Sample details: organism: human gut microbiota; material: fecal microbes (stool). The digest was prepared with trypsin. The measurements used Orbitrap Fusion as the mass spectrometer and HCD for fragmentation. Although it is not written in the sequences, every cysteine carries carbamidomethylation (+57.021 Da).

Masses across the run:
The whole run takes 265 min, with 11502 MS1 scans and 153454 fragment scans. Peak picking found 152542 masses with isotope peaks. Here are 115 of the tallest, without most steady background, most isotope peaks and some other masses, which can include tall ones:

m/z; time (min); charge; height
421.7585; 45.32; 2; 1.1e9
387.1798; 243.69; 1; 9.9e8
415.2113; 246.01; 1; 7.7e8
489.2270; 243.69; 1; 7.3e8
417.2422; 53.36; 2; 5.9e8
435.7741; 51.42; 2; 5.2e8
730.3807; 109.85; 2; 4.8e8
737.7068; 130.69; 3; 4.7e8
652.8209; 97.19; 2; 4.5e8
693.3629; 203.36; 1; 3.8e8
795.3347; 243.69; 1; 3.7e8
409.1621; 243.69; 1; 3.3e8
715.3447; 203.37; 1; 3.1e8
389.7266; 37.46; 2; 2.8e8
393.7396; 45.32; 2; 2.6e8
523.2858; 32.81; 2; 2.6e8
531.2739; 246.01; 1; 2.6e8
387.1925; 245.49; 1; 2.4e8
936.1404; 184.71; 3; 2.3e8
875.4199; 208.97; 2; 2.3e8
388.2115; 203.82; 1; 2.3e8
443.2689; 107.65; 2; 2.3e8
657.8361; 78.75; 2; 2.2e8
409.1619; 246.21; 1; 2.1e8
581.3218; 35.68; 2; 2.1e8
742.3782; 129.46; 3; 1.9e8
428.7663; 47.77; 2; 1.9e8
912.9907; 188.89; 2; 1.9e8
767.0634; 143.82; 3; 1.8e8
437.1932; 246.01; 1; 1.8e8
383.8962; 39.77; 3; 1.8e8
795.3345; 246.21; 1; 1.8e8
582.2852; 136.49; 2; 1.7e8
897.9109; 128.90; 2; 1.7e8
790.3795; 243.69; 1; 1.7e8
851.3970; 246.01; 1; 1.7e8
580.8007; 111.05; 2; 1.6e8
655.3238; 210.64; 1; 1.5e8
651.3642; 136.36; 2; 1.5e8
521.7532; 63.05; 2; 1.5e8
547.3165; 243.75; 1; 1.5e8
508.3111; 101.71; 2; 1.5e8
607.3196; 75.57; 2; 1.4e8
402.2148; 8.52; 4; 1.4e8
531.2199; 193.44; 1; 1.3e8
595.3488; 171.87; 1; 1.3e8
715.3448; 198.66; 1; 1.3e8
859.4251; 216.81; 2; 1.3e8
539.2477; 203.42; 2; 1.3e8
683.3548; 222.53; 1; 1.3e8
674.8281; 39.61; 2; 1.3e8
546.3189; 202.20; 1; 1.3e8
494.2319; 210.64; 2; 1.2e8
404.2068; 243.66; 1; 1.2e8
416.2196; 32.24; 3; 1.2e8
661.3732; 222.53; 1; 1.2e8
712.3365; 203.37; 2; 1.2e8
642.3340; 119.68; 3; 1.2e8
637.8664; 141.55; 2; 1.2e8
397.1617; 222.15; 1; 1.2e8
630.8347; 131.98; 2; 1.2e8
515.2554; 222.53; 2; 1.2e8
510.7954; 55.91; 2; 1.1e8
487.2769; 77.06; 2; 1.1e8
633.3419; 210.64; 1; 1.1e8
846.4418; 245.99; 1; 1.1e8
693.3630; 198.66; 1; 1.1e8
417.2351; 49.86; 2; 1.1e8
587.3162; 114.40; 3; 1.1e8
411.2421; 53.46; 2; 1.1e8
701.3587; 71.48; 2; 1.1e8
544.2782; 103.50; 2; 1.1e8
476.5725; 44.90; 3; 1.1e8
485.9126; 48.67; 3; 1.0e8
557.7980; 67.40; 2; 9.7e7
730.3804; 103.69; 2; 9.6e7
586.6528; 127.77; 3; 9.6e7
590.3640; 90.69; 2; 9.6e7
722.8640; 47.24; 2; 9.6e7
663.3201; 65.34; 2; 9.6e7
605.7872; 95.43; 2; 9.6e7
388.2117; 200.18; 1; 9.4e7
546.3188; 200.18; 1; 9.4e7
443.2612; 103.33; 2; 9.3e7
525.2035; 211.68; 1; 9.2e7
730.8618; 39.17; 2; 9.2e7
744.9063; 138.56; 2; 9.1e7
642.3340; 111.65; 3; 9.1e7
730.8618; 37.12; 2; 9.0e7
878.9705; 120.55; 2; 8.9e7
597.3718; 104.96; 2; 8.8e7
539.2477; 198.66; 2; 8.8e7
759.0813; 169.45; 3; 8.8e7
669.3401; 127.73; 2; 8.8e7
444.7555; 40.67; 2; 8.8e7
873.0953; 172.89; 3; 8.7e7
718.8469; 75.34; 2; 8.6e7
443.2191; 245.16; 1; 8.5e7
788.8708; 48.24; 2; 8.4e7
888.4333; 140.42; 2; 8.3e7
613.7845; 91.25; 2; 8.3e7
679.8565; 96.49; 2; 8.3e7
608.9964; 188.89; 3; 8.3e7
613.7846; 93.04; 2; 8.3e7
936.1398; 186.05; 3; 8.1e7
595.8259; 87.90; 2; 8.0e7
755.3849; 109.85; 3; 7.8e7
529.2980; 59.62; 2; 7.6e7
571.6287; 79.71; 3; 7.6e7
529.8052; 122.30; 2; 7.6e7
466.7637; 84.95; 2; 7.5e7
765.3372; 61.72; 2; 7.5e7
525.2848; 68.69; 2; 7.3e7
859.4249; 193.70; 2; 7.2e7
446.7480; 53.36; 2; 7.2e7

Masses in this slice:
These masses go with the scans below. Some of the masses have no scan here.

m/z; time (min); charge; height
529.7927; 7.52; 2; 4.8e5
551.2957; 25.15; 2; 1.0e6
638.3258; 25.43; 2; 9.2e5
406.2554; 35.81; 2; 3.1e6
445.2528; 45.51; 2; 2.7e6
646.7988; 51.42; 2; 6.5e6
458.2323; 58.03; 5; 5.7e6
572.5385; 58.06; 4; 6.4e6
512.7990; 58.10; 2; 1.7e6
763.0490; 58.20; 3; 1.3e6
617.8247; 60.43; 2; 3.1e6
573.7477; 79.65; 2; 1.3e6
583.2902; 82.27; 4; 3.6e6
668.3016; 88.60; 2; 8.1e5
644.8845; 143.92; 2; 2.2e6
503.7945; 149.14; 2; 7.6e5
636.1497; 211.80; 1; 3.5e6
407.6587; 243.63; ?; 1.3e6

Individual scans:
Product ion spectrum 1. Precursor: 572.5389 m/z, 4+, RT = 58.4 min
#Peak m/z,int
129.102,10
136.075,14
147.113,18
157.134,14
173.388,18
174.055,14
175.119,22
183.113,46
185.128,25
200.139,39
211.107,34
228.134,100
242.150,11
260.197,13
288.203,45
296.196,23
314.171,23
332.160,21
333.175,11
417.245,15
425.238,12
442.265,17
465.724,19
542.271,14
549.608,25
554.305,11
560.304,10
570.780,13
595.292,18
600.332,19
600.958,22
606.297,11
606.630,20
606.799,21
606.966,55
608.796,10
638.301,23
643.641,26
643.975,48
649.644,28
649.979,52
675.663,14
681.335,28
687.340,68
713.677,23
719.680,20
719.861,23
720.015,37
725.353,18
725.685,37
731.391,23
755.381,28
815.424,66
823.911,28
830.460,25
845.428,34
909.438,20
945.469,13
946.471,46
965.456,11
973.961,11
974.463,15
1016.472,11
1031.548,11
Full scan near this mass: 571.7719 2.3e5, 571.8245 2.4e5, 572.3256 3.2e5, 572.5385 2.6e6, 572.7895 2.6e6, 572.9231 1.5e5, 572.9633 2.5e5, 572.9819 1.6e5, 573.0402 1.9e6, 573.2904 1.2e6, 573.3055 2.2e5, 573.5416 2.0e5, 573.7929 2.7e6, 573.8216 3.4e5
Interpretation: LNLEGNHANLAGHTYQHEIR (99%)
Matched peaks:
  136.075 imm(Y)
  157.134 internal-LA-CO
  175.119 y1
  185.128 internal-LA
  200.139 a2
  211.107 b2-NH3
  228.134 b2
  242.150 internal-LAG
  288.203 y2
  333.175 y5-NH3^2
  417.245 y3
  542.271 y8^2
  549.608 y14^3
  554.305 y4
  570.780 y9^2
  606.297 y10^2
  606.630 y16^3
  649.644 y17^3
  649.979 y17^3 iso1
  687.340 y18^3
  719.861 y12^2
  725.353 y19^3
  725.685 y19^3 iso1
  755.381 y13^2
  823.911 y14^2
  845.428 y6
  909.438 y16^2
  946.471 y7
  965.456 y17-NH3^2
  973.961 y17^2
  974.463 y17^2 iso1

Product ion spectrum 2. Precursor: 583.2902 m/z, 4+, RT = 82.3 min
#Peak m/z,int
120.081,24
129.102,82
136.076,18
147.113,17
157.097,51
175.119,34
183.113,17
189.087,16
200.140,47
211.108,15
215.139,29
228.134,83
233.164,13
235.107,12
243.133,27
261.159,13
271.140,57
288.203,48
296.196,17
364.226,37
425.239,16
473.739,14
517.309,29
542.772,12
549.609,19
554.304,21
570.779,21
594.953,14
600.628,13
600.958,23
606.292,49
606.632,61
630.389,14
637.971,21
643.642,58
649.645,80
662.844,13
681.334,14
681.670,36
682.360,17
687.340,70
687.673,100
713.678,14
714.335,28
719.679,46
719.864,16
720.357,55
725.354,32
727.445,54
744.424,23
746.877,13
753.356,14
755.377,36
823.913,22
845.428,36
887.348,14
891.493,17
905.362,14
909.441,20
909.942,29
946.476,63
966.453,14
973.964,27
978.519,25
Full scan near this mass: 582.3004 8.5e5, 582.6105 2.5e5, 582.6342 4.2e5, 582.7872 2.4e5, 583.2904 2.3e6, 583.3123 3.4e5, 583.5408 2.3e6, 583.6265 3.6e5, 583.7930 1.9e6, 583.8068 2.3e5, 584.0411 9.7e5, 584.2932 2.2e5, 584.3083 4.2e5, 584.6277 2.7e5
Against scan 1, this peptide measures about 43.01 Da heavier. Shared peaks include scan 1's y14^2, y14^3, y16^2, y16^3, y17^2, y17^3, y18^3 and y19^3. Moved by the same mass: that scan's b2 to 271.140.
Interpretation: [Carbamyl]-LNLEGNHANLAGHTYQHEIR (75%); else anything else (25%)
Matched peaks:
  129.102 a1
  136.076 imm(Y)
  157.097 b1
  175.119 y1
  200.140 internal-NL-CO
  215.139 internal-LE-CO
  228.134 internal-NL
  243.133 internal-LE
  271.140 b2
  288.203 y2
  473.739 y7^2
  549.609 y14^3
  554.304 y4
  570.779 y9^2
  606.292 y10^2
  606.632 y16^3
  649.645 y17^3
  662.844 y11^2
  682.360 y5
  687.340 y18^3
  687.673 y18^3 iso1
  719.864 y12^2
  725.354 y19^3
  746.877 y13-NH3^2
  755.377 y13^2
  823.913 y14^2
  845.428 y6
  909.441 y16^2
  909.942 y16^2 iso1
  946.476 y7
  973.964 y17^2

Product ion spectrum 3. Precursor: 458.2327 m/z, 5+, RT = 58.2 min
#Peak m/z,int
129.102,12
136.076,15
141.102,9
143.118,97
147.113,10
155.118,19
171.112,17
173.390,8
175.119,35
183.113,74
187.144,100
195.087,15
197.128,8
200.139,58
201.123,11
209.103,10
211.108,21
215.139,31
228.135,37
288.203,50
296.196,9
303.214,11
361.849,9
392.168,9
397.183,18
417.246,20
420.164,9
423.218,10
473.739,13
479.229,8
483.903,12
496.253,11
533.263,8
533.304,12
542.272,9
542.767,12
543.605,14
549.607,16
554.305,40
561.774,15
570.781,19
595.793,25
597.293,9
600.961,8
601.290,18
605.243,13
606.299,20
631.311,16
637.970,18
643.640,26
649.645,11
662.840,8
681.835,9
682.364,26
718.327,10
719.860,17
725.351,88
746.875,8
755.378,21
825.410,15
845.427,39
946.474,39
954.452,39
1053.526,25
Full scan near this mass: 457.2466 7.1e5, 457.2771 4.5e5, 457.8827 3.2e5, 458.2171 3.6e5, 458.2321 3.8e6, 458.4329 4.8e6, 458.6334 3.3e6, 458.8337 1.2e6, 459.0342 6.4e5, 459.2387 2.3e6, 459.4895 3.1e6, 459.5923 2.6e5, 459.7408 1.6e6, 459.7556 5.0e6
Same neutral mass as scan 1, at another charge and at about the same time. Recurring here: scan 1's y8^2, y9^2, y10^2, y12^2, y13^2, y14^3, y17^3 and y19^3.
Interpretation: LNLEGNHANLAGHTYQHEIR (99%)
Matched peaks:
  136.076 imm(Y)
  175.119 y1
  195.087 internal-GH
  200.139 a2
  209.103 internal-HA
  211.108 b2-NH3
  228.135 b2
  288.203 y2
  361.849 y8^3
  417.246 y3
  423.218 y6^2
  473.739 y7^2
  533.263 y8-H2O^2
  542.272 y8^2
  549.607 y14^3
  554.305 y4
  561.774 y9-H2O^2
  570.781 y9^2
  597.293 y10-H2O^2
  606.299 y10^2
  649.645 y17^3
  662.840 y11^2
  682.364 y5
  719.860 y12^2
  725.351 y19^3
  746.875 y13-NH3^2
  755.378 y13^2
  845.427 y6
  946.474 y7

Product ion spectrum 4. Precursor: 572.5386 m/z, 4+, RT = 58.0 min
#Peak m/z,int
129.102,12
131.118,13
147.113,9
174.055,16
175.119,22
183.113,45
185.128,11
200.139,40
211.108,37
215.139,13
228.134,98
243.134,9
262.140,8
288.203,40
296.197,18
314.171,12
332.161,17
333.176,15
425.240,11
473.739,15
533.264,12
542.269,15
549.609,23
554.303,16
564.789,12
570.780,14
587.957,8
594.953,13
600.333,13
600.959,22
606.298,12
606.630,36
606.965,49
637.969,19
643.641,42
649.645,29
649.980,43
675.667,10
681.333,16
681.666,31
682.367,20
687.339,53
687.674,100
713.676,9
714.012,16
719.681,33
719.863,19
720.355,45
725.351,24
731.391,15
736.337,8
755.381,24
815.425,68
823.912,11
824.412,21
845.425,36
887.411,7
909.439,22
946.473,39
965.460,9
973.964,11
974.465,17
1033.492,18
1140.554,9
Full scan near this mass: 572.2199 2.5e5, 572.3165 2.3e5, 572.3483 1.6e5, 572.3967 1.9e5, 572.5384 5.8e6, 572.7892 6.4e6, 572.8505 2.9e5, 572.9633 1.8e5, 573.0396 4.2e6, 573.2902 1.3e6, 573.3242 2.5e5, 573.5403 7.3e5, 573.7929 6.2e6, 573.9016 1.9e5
The same precursor as scan 1 and at about the same time. Shared peaks include that scan's y14^2, y14^3, y16^2, y16^3, y17^2, y17^3, y18^3 and y19^3.
Interpretation: LNLEGNHANLAGHTYQHEIR (99%)
Matched peaks:
  175.119 y1
  185.128 internal-LA
  200.139 a2
  211.108 b2-NH3
  215.139 internal-LE-CO
  228.134 b2
  243.134 internal-LE
  288.203 y2
  473.739 y7^2
  533.264 y8-H2O^2
  542.269 y8^2
  549.609 y14^3
  554.303 y4
  570.780 y9^2
  606.298 y10^2
  606.630 y16^3
  606.965 y16^3 iso1
  649.645 y17^3
  649.980 y17^3 iso1
  682.367 y5
  687.339 y18^3
  687.674 y18^3 iso1
  719.863 y12^2
  725.351 y19^3
  755.381 y13^2
  823.912 y14^2
  824.412 y14^2 iso1
  845.425 y6
  909.439 y16^2
  946.473 y7
  973.964 y17^2
  974.465 y17^2 iso1
  1140.554 y9

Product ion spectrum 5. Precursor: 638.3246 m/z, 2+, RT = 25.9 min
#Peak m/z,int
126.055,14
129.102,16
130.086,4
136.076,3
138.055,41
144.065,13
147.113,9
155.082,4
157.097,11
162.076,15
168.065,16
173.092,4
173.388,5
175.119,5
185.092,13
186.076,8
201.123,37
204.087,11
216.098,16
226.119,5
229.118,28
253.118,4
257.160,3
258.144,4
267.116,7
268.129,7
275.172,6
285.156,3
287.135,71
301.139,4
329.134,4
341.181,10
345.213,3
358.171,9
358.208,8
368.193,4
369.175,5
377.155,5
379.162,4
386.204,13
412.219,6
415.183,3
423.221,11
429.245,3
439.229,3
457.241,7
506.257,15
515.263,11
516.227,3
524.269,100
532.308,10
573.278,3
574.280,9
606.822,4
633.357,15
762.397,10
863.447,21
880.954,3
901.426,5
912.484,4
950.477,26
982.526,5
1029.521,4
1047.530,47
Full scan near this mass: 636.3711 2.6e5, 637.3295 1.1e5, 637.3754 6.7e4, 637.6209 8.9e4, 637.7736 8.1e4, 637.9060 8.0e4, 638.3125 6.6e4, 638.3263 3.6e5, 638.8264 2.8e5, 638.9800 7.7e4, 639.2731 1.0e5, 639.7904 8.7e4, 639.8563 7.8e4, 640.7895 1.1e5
Interpretation: VEPSTETGSLQK (99%)
Matched peaks:
  129.102 y1-H2O
  130.086 y1-NH3
  147.113 y1
  157.097 internal-PS-CO
  185.092 internal-PS
  201.123 a2
  229.118 b2
  257.160 y2-H2O
  258.144 y2-NH3
  275.172 y2
  386.204 internal-GSLQ
  415.183 internal-EPST
  423.221 y8-H2O^2
  515.263 y10-H2O^2
  516.227 internal-PSTET
  524.269 y10^2
  532.308 y5
  633.357 y6
  762.397 y7
  863.447 y8
  950.477 y9
  1029.521 y10-H2O
  1047.530 y10

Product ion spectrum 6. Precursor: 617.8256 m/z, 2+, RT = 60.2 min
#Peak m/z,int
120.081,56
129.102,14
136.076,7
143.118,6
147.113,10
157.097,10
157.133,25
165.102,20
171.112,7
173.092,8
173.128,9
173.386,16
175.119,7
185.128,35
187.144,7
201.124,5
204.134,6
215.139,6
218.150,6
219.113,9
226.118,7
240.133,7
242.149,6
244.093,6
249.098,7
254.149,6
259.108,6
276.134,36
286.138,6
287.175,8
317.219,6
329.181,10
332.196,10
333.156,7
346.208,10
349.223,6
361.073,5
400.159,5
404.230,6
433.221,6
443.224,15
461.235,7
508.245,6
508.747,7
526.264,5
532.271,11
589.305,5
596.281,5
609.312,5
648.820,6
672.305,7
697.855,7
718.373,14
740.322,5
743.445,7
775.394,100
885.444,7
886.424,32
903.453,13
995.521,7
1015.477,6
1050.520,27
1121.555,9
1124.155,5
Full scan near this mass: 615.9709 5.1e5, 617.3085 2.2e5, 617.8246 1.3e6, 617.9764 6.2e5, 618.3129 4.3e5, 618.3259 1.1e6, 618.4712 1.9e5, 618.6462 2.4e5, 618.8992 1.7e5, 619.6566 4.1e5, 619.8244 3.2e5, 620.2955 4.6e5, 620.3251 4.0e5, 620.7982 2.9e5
Interpretation: IAFQGVSADQAK (99%)
Matched peaks:
  120.081 imm(F)
  129.102 y1-H2O
  147.113 y1
  157.097 internal-GV
  157.133 a2
  185.128 b2
  201.124 y2-NH3
  218.150 y2
  219.113 internal-AF
  244.093 internal-DQ
  276.134 internal-FQ
  329.181 y3-NH3
  332.196 b3
  333.156 internal-FQG
  346.208 y3
  443.224 b4-NH3
  461.235 y4
  532.271 y5
  609.312 prec-NH3^2
  718.373 y7
  775.394 y8
  885.444 y9-H2O
  886.424 y9-NH3
  903.453 y9
  1050.520 y10
  1121.555 y11

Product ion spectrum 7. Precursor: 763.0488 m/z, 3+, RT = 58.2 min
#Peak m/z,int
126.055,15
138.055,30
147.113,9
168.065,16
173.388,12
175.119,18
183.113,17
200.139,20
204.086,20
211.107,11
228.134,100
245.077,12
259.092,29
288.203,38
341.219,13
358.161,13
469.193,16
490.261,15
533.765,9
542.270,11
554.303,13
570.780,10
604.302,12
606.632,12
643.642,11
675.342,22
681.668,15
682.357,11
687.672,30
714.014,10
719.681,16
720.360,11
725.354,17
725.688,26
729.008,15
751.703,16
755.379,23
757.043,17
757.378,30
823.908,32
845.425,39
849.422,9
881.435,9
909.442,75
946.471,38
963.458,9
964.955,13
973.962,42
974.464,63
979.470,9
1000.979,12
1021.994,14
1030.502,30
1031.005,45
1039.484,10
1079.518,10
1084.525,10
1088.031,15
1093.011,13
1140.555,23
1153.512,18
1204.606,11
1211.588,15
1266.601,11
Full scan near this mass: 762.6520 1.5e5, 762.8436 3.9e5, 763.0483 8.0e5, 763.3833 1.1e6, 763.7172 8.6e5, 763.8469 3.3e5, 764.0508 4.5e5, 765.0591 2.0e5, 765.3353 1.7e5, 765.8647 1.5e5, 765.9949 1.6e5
The same neutral mass as scan 4, in a different charge state and at about the same time. Shared peaks include that scan's y8^2, y9, y9^2, y13^2, y14^2, y16^2, y17^2 and y19^3.
Interpretation: LNLEGNHANLAGHTYQHEIR (99%)
Matched peaks:
  175.119 y1
  200.139 a2
  211.107 b2-NH3
  228.134 b2
  288.203 y2
  341.219 b3
  542.270 y8^2
  554.303 y4
  570.780 y9^2
  682.357 y5
  725.354 y19^3
  725.688 y19^3 iso1
  755.379 y13^2
  757.043 prec-H2O^3
  757.378 prec-NH3^3
  823.908 y14^2
  845.425 y6
  849.422 b8
  909.442 y16^2
  946.471 y7
  963.458 b9
  964.955 y17-H2O^2
  973.962 y17^2
  974.464 y17^2 iso1
  1021.994 y18-NH3^2
  1030.502 y18^2
  1031.005 y18^2 iso1
  1140.555 y9
  1204.606 b12
  1211.588 y10

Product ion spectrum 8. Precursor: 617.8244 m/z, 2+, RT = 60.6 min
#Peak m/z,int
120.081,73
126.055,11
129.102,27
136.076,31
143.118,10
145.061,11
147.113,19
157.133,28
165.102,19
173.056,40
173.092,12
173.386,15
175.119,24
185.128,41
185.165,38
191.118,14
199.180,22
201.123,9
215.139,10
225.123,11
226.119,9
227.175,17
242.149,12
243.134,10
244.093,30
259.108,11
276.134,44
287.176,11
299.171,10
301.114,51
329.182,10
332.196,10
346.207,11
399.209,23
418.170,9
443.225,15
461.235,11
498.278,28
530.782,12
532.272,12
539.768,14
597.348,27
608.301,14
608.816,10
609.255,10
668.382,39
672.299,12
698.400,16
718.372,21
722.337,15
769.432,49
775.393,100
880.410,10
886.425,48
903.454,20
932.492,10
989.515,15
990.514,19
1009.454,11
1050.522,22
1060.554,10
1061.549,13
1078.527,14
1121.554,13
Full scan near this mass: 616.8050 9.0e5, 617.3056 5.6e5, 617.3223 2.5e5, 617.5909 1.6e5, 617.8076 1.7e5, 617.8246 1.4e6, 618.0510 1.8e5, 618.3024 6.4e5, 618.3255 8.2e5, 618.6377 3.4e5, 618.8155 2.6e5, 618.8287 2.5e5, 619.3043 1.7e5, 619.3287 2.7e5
The same precursor as scan 6 and at about the same time. Shared peaks include scan 6's y3, y4, y5, y7, y8, y9, y10 and y11.
Interpretation: IAFQGVSADQAK (99%)
Matched peaks:
  120.081 imm(F)
  129.102 y1-H2O
  147.113 y1
  157.133 a2
  185.128 b2
  201.123 y2-NH3
  329.182 y3-NH3
  332.196 b3
  346.207 y3
  443.225 b4-NH3
  461.235 y4
  532.272 y5
  608.816 prec-H2O^2
  718.372 y7
  775.393 y8
  886.425 y9-NH3
  903.454 y9
  1050.522 y10
  1121.554 y11

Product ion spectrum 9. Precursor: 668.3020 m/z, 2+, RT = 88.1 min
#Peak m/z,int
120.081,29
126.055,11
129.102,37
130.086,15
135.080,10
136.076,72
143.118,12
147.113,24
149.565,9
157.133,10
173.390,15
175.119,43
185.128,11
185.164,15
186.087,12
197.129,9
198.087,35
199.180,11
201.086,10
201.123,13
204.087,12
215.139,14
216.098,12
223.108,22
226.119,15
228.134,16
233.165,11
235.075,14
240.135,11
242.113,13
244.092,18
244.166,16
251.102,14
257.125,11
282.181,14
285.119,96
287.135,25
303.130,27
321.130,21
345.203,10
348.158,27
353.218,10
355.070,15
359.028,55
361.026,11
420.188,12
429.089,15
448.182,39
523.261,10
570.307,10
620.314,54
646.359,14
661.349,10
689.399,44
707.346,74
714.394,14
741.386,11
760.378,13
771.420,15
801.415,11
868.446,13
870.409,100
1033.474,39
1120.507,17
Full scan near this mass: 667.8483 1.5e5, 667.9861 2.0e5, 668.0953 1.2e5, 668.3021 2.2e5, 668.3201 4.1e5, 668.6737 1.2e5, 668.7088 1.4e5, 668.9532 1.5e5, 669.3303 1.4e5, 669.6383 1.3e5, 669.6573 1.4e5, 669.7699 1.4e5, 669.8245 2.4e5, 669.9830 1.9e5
Interpretation: [Carbamyl]-TASYYSPYGQR (90%)
Matched peaks:
  136.076 imm(Y)
  175.119 y1
  186.087 internal-GQ
  198.087 b2-H2O
  216.098 b2
  223.108 internal-SY-CO
  251.102 internal-SY
  285.119 b3-H2O
  303.130 b3
  448.182 b4-H2O
  523.261 y4
  620.314 y5
  707.346 y6
  870.409 y7
  1033.474 y8
  1120.507 y9

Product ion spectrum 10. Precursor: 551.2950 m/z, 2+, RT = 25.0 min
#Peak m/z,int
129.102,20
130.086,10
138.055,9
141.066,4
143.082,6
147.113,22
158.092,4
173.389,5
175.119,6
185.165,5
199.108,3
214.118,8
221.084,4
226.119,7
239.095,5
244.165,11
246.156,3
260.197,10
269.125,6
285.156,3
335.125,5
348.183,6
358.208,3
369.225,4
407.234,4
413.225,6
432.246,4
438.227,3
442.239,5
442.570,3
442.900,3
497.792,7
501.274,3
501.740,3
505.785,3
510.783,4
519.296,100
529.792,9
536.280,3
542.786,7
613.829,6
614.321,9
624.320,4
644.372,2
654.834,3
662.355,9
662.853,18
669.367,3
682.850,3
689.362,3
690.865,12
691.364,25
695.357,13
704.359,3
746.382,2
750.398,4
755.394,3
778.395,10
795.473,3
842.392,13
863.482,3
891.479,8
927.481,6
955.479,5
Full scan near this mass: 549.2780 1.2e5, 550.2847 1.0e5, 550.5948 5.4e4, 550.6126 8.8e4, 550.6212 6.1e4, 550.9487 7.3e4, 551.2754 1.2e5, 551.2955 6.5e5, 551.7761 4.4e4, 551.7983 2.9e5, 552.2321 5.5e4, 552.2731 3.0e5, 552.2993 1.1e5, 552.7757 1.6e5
Interpretation: [Carbamyl]-VNRPNAM[Oxidation]IK (65%); else anything else (35%)
Matched peaks:
  129.102 y1-H2O
  130.086 y1-NH3
  143.082 b1
  147.113 y1
  260.197 y2
  348.183 b6^2
  407.234 y3
  413.225 b3
  519.296 prec-CH4SO^2
  542.786 prec-NH3^2
  624.320 b5
  689.362 y6
  695.357 b6
  778.395 b7-CH4SO
  842.392 b7
  891.479 b8-CH4SO
  927.481 a8
  955.479 b8

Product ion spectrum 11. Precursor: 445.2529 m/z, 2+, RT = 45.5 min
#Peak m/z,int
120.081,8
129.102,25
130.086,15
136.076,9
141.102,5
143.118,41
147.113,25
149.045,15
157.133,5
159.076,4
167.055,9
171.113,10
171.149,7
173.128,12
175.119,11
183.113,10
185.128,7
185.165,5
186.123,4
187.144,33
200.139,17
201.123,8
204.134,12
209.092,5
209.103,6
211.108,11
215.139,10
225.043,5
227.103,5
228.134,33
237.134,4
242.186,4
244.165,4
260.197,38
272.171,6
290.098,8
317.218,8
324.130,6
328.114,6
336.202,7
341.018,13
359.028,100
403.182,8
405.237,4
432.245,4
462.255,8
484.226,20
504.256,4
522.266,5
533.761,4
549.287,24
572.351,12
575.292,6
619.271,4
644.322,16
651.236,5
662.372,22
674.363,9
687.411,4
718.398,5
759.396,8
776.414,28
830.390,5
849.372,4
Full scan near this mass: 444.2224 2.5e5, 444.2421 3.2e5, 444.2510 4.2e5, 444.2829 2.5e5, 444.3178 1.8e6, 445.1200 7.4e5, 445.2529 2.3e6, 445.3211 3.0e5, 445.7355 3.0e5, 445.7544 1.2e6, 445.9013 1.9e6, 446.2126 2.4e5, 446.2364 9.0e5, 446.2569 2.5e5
Interpretation: INISSDIK (95%)
Matched peaks:
  129.102 y1-H2O
  130.086 y1-NH3
  147.113 y1
  200.139 a2
  211.108 b2-NH3
  228.134 b2
  242.186 y2-H2O
  260.197 y2
  290.098 internal-SSD
  403.182 internal-ISSD
  462.255 y4
  549.287 y5
  662.372 y6
  776.414 y7

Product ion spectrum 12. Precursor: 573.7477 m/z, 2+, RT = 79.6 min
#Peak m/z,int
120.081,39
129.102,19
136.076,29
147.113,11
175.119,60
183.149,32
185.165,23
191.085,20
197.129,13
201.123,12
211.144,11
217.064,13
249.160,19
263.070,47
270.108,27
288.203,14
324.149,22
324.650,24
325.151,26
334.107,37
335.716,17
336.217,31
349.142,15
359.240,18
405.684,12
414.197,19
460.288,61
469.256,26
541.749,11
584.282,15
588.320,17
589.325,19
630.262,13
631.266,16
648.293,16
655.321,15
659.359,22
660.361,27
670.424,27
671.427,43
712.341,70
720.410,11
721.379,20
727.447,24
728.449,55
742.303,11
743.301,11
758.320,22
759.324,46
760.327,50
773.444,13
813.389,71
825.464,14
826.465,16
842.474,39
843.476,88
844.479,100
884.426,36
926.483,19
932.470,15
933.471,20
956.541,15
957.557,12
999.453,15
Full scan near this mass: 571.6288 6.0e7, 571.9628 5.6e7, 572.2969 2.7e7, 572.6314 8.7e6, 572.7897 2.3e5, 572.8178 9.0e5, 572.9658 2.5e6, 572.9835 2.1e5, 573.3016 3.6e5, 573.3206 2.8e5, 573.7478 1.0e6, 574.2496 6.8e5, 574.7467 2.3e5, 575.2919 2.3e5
Interpretation: M[Oxidation]DATGADFFR (99%)
Matched peaks:
  120.081 imm(F)
  175.119 y1
  263.070 b2
  270.108 b3-CH4SO
  334.107 b3
  469.256 y3
  541.749 prec-CH4SO^2
  584.282 y4
  655.321 y5
  712.341 y6
  813.389 y7
  884.426 y8
  999.453 y9

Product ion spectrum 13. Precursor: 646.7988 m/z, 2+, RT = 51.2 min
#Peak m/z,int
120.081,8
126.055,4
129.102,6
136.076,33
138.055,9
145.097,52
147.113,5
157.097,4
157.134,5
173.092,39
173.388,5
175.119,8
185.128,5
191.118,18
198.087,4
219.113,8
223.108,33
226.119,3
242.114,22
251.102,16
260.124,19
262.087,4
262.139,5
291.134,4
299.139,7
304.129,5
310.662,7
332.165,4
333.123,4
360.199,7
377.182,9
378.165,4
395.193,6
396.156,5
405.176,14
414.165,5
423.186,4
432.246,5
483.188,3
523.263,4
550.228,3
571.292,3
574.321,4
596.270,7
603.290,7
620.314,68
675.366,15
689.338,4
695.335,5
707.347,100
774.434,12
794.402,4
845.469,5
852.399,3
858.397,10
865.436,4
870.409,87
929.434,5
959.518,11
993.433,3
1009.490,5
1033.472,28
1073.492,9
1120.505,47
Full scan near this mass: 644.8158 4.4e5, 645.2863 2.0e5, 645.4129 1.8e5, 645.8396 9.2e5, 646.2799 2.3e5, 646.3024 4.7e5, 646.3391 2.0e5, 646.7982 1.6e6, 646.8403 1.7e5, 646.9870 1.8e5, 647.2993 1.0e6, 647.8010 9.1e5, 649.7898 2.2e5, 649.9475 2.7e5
Against scan 9, this peptide measures about 43.01 Da lighter. Shared peaks include scan 9's y1, y4, y5, y6, y7, y8 and y9. Shifted by that mass: scan 9's b2 to 173.092, b3 to 260.124.
Interpretation: TASYYSPYGQR (99%)
Matched peaks:
  136.076 imm(Y)
  145.097 a2
  173.092 b2
  175.119 y1
  223.108 internal-SY-CO
  242.114 b3-H2O
  251.102 internal-SY
  260.124 b3
  310.662 y5^2
  360.199 y3
  395.193 a4
  396.156 internal-SYY-H2O
  405.176 b4-H2O
  414.165 internal-SYY
  423.186 b4
  523.263 y4
  596.270 y10^2
  603.290 y5-NH3
  620.314 y5
  689.338 y6-H2O
  707.347 y6
  852.399 y7-H2O
  870.409 y7
  1033.472 y8
  1120.505 y9
Likely also present: LAM[Oxidation]NAVTAAGIDK, charge 2, m/z 645.84; its peaks: y1 147.113, b2 185.128, y2 262.139, b3 332.165, y4 432.246, y6 574.321, y7 675.366, y8 774.434, y9 845.469, y10 959.518

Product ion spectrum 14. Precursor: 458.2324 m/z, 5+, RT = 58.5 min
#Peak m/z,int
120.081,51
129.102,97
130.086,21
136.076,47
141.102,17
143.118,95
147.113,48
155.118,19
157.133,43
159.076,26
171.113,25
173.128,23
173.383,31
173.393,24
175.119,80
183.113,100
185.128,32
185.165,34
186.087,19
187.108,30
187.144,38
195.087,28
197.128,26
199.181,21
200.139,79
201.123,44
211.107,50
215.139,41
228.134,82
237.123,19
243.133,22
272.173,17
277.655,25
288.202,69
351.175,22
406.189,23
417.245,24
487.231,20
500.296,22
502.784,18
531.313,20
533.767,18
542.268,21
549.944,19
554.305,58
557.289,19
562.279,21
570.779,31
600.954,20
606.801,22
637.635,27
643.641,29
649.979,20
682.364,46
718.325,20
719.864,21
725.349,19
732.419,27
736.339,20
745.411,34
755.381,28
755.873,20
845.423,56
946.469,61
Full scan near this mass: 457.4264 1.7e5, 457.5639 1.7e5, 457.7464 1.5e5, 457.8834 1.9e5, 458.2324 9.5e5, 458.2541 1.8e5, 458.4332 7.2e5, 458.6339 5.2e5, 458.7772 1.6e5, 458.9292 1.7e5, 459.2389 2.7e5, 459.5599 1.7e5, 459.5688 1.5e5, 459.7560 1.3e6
Same neutral mass as scan 4, in a different charge state and at about the same time. The peaks in common include scan 4's y5, y6, y7, y8^2, y9^2, y12^2, y13^2 and y19^3.
Interpretation: LNLEGNHANLAGHTYQHEIR (99%)
Matched peaks:
  136.076 imm(Y)
  175.119 y1
  200.139 a2
  211.107 b2-NH3
  228.134 b2
  277.655 y4^2
  288.202 y2
  417.245 y3
  542.268 y8^2
  554.305 y4
  570.779 y9^2
  682.364 y5
  719.864 y12^2
  725.349 y19^3
  755.381 y13^2
  845.423 y6
  946.469 y7

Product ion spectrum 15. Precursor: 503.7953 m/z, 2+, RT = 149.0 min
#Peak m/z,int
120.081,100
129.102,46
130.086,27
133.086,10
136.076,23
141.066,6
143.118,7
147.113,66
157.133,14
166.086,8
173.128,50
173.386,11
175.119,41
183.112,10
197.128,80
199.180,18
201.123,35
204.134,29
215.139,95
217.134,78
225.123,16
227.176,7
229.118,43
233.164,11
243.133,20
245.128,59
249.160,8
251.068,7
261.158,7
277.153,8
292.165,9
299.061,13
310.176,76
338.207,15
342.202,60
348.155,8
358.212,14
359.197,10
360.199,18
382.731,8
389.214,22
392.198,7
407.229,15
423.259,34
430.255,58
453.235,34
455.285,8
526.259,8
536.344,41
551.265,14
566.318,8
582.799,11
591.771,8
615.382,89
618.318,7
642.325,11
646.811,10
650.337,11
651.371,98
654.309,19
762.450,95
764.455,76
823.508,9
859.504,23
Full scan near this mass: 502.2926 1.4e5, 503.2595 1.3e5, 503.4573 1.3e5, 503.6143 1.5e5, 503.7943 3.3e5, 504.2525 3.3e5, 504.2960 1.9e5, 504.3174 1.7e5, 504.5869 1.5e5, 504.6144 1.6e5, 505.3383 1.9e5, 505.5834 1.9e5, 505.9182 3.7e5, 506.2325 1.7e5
Interpretation: ELLDLLYK (98%)
Matched peaks:
  129.102 y1-H2O
  130.086 y1-NH3
  136.076 imm(Y)
  147.113 y1
  215.139 a2
  225.123 b2-H2O
  243.133 b2
  292.165 y2-H2O
  310.176 y2
  338.207 b3-H2O
  342.202 internal-LLD
  382.731 y6^2
  423.259 y3
  453.235 b4-H2O
  455.285 internal-LLDL
  536.344 y4
  566.318 b5-H2O
  651.371 y5
  764.455 y6

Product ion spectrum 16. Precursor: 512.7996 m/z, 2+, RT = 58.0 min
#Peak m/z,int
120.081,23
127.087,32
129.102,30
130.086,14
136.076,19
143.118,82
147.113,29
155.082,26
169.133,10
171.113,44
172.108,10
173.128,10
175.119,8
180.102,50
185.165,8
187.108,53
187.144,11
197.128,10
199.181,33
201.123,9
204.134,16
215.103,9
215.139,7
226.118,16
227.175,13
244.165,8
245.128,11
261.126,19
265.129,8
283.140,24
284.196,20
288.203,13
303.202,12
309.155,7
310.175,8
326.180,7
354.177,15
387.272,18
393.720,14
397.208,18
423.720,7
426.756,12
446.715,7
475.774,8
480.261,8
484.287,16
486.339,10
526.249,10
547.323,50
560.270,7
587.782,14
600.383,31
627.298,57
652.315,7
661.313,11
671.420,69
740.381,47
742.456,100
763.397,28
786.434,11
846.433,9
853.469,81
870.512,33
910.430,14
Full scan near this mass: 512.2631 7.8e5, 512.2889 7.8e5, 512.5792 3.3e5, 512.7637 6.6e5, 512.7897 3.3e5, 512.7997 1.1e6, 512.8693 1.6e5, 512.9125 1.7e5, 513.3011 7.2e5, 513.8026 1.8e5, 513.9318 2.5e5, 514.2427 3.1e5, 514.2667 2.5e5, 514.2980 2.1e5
Interpretation: GPQAANVVRL (99%)
Matched peaks:
  127.087 a2
  155.082 b2
  265.129 b3-H2O
  283.140 b3
  288.203 y2
  326.180 a4
  354.177 b4
  387.272 y3
  475.774 y9-NH3^2
  484.287 y9^2
  486.339 y4
  600.383 y5
  671.420 y6
  742.456 y7
  870.512 y8
Likely also present: IM[Oxidation]TDPFVGK, charge 2, m/z 512.26; its peaks: y1 147.113, y2 204.134, b2 261.126, y3 303.202, y5 547.323, y7 763.397, y8 910.430

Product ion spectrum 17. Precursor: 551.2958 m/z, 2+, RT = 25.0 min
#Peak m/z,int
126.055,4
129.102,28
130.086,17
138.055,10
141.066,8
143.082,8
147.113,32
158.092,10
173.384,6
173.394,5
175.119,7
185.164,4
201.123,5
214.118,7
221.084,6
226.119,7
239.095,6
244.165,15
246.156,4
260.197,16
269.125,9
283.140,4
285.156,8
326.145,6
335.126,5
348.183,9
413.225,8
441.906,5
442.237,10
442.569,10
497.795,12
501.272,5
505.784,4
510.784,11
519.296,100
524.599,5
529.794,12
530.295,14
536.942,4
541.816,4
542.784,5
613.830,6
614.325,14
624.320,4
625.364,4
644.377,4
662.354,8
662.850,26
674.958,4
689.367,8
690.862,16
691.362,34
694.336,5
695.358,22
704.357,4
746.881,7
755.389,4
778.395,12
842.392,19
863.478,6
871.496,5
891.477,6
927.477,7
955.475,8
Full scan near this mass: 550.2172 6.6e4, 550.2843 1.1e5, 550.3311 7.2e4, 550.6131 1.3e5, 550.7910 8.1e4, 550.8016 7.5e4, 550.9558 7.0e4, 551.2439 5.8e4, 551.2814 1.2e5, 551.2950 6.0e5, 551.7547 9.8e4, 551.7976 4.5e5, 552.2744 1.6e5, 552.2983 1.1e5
Interpretation: [Carbamyl]-VNRPNAM[Oxidation]IK (65%); else anything else (35%)
Matched peaks:
  129.102 y1-H2O
  130.086 y1-NH3
  143.082 b1
  147.113 y1
  260.197 y2
  283.140 internal-PNA
  348.183 b6^2
  413.225 b3
  519.296 prec-CH4SO^2
  542.784 prec-NH3^2
  624.320 b5
  625.364 y6-CH4SO
  689.367 y6
  695.358 b6
  778.395 b7-CH4SO
  842.392 b7
  891.477 b8-CH4SO
  927.477 a8
  955.475 b8

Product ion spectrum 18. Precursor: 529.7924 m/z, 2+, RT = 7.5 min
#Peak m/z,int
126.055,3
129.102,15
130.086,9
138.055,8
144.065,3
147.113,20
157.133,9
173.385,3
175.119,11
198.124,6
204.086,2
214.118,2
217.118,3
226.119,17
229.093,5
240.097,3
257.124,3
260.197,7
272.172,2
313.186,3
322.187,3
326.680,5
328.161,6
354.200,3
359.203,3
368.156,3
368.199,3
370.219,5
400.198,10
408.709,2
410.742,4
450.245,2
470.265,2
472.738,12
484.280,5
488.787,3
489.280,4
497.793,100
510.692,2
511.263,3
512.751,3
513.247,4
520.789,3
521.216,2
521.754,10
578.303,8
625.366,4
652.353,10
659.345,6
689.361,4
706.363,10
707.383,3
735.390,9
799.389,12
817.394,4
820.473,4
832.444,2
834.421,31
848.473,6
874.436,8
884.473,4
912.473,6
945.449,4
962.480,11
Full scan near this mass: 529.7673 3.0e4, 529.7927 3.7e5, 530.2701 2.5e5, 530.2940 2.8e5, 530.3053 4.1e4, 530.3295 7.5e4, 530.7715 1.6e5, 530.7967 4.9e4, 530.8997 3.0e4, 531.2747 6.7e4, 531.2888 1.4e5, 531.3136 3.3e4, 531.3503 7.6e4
Interpretation: VNRPNAM[Oxidation]IK (70%); else anything else (30%)
Matched peaks:
  129.102 y1-H2O
  130.086 y1-NH3
  147.113 y1
  214.118 b2
  260.197 y2
  326.680 b6^2
  370.219 b3
  400.198 b7^2
  450.245 b4-NH3
  497.793 prec-CH4SO^2
  520.789 prec-H2O^2
  625.366 y6-CH4SO
  652.353 b6
  689.361 y6
  735.390 b7-CH4SO
  799.389 b7
  848.473 b8-CH4SO
  884.473 a8
  912.473 b8

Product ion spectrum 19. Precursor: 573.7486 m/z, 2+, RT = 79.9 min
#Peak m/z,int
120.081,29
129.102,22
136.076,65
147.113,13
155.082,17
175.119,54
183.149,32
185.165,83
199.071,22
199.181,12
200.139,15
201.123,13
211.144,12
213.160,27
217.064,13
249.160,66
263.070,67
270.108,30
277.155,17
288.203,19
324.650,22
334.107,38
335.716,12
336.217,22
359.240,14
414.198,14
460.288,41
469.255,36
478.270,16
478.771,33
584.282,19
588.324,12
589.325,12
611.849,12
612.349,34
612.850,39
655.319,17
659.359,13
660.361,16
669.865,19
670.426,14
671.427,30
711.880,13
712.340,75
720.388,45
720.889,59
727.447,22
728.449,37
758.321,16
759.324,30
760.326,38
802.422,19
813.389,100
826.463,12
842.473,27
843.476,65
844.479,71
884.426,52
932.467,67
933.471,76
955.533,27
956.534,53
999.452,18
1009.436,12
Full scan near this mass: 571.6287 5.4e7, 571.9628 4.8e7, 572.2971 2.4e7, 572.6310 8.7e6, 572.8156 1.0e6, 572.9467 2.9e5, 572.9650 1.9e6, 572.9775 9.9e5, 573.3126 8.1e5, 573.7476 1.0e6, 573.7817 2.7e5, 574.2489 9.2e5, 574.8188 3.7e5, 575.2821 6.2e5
The same precursor as scan 12 and at about the same time. Recurring here: scan 12's y1, y3, y4, y5, y6, y7, y8 and y9.
Interpretation: M[Oxidation]DATGADFFR (99%)
Matched peaks:
  120.081 imm(F)
  175.119 y1
  199.071 b2-CH4SO
  263.070 b2
  270.108 b3-CH4SO
  334.107 b3
  469.255 y3
  584.282 y4
  655.319 y5
  712.340 y6
  813.389 y7
  884.426 y8
  999.452 y9

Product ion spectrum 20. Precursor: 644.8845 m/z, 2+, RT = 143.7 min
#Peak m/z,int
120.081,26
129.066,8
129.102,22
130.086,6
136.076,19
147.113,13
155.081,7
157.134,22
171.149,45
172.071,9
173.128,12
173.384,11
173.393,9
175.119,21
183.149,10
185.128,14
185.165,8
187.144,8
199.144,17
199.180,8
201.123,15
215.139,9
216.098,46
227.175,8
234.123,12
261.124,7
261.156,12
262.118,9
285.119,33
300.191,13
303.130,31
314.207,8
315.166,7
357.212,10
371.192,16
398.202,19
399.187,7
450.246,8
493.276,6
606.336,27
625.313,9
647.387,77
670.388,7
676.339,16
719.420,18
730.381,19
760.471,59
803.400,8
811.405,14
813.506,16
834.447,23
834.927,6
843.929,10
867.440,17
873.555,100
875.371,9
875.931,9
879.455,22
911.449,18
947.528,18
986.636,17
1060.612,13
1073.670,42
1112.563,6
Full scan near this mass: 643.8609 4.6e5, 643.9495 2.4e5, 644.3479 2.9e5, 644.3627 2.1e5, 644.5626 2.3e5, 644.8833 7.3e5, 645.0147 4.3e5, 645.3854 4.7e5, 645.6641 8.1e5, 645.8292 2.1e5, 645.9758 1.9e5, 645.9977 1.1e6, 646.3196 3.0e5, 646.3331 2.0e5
Interpretation: TNSILLPYVIR (99%)
Matched peaks:
  136.076 imm(Y)
  173.128 internal-SI-CO
  175.119 y1
  199.180 internal-IL-CO
  201.123 internal-SI
  216.098 b2
  227.175 internal-IL
  261.124 internal-PY
  285.119 b3-H2O
  303.130 b3
  314.207 internal-SIL
  315.166 internal-NSI
  398.202 b4-H2O
  399.187 b4-NH3
  647.387 y5
  760.471 y6
  873.555 y7
  986.636 y8
  1073.670 y9
Likely also present: IAEYM[Oxidation]NHLIDIGVAGFR, charge 3, m/z 645.66; its peaks: b2 185.128, y4 450.246, y6 606.336, y7 719.420, y8 834.447, b7 875.371, y9 947.528, y10 1060.612

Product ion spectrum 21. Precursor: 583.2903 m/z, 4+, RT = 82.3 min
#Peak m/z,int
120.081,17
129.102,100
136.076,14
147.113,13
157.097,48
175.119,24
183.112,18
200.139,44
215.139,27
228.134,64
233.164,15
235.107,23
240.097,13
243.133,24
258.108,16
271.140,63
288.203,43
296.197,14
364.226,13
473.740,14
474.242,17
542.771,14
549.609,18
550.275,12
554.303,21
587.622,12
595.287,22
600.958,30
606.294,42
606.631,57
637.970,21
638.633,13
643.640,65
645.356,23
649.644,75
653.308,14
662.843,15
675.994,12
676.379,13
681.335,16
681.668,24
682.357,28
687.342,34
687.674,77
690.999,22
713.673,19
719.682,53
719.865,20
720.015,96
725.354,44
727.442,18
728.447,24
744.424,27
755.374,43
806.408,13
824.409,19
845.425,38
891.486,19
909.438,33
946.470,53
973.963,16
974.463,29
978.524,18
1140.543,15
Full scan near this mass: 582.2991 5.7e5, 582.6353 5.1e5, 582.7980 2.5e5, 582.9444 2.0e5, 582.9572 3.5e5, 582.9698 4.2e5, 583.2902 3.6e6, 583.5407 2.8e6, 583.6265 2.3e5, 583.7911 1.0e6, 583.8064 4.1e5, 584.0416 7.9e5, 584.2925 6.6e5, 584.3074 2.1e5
Against scan 3, this peptide measures about 43.00 Da heavier. Recurring here: scan 3's y7^2, y10^2, y11^2, y12^2, y13^2, y14^3, y17^3 and y19^3. Moved by the same mass: that scan's b2 to 271.140.
Interpretation: [Carbamyl]-LNLEGNHANLAGHTYQHEIR (90%)
Matched peaks:
  129.102 a1
  136.076 imm(Y)
  157.097 b1
  175.119 y1
  200.139 internal-NL-CO
  215.139 internal-LE-CO
  228.134 internal-NL
  243.133 internal-LE
  271.140 b2
  288.203 y2
  473.740 y7^2
  549.609 y14^3
  554.303 y4
  587.622 y15^3
  606.294 y10^2
  606.631 y16^3
  638.633 b17^3
  649.644 y17^3
  662.843 y11^2
  682.357 y5
  687.342 y18^3
  687.674 y18^3 iso1
  719.865 y12^2
  725.354 y19^3
  755.374 y13^2
  845.425 y6
  909.438 y16^2
  946.470 y7
  973.963 y17^2
  974.463 y17^2 iso1
  1140.543 y9

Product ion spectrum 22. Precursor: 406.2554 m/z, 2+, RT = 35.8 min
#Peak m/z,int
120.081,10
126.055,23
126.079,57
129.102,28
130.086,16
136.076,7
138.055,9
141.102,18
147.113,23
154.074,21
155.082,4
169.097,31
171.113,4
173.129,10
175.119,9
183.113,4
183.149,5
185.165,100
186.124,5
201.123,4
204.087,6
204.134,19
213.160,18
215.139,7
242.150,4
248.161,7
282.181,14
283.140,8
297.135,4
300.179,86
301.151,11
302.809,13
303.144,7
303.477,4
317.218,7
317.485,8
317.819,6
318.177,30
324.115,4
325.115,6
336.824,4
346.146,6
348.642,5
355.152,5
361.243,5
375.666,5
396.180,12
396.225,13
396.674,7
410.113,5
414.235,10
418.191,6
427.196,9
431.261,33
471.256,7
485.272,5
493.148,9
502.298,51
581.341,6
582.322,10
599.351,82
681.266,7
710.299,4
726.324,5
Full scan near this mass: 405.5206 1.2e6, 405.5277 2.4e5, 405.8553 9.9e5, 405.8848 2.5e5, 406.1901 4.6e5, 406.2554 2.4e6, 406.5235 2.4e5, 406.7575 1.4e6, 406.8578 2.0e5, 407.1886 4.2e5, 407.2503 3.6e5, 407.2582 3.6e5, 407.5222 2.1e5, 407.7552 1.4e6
Interpretation: VLPALNGK (85%); else VIPALNGK (10%)
Leucine and isoleucine cannot be told apart here.
Matched peaks for the first candidate:
  129.102 y1-H2O
  130.086 y1-NH3
  141.102 internal-PA-CO
  147.113 y1
  169.097 internal-PA
  185.165 a2
  186.124 y2-H2O
  204.134 y2
  213.160 b2
  282.181 internal-LPA
  300.179 y6^2
  301.151 y3-NH3
  318.177 y3
  396.225 internal-PALN
  414.235 y4-NH3
  431.261 y4
  485.272 y5-NH3
  502.298 y5
  582.322 y6-NH3
  599.351 y6

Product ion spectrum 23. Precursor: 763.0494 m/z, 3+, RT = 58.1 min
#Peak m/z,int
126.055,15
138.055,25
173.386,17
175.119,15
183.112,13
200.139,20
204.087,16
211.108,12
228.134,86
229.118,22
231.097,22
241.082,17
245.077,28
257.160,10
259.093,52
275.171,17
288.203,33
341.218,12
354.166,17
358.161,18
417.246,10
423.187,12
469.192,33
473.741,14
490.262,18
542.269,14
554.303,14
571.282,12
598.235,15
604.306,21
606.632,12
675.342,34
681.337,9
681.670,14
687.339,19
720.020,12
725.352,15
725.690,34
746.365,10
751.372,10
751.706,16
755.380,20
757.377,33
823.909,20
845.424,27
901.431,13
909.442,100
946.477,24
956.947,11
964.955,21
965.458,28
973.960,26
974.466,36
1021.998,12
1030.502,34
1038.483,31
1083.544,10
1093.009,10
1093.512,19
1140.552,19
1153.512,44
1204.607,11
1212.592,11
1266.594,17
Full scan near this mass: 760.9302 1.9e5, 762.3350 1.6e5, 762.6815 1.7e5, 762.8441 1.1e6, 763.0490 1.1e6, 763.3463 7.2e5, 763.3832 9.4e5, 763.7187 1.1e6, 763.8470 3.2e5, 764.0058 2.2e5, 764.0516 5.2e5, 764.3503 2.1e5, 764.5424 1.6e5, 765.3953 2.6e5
The same neutral mass as scan 1, in a different charge state and at about the same time. The peaks in common include scan 1's y7, y8^2, y13^2, y14^2, y16^2, y17^2, y18^3 and y19^3.
Interpretation: LNLEGNHANLAGHTYQHEIR (99%)
Matched peaks:
  175.119 y1
  200.139 a2
  211.108 b2-NH3
  228.134 b2
  288.203 y2
  341.218 b3
  417.246 y3
  473.741 y7^2
  542.269 y8^2
  554.303 y4
  687.339 y18^3
  725.352 y19^3
  725.690 y19^3 iso1
  755.380 y13^2
  757.377 prec-NH3^3
  823.909 y14^2
  845.424 y6
  909.442 y16^2
  946.477 y7
  964.955 y17-H2O^2
  965.458 y17-NH3^2
  973.960 y17^2
  974.466 y17^2 iso1
  1021.998 y18-NH3^2
  1030.502 y18^2
  1140.552 y9
  1204.607 b12

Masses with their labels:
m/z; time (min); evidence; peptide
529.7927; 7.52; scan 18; VNRPNAM[Oxidation]IK (uncertain)
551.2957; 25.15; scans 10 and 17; [Carbamyl]-VNRPNAM[Oxidation]IK (uncertain)
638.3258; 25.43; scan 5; VEPSTETGSLQK
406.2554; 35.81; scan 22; VLPALNGK
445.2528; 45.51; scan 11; INISSDIK
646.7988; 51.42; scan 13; TASYYSPYGQR
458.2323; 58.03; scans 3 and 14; LNLEGNHANLAGHTYQHEIR
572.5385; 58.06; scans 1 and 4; LNLEGNHANLAGHTYQHEIR
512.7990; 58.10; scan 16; GPQAANVVRL
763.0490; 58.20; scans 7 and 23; LNLEGNHANLAGHTYQHEIR
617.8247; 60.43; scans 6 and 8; IAFQGVSADQAK
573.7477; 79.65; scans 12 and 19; M[Oxidation]DATGADFFR
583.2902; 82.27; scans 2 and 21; [Carbamyl]-LNLEGNHANLAGHTYQHEIR
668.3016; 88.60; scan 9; [Carbamyl]-TASYYSPYGQR
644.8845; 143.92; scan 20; TNSILLPYVIR
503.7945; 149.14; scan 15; ELLDLLYK
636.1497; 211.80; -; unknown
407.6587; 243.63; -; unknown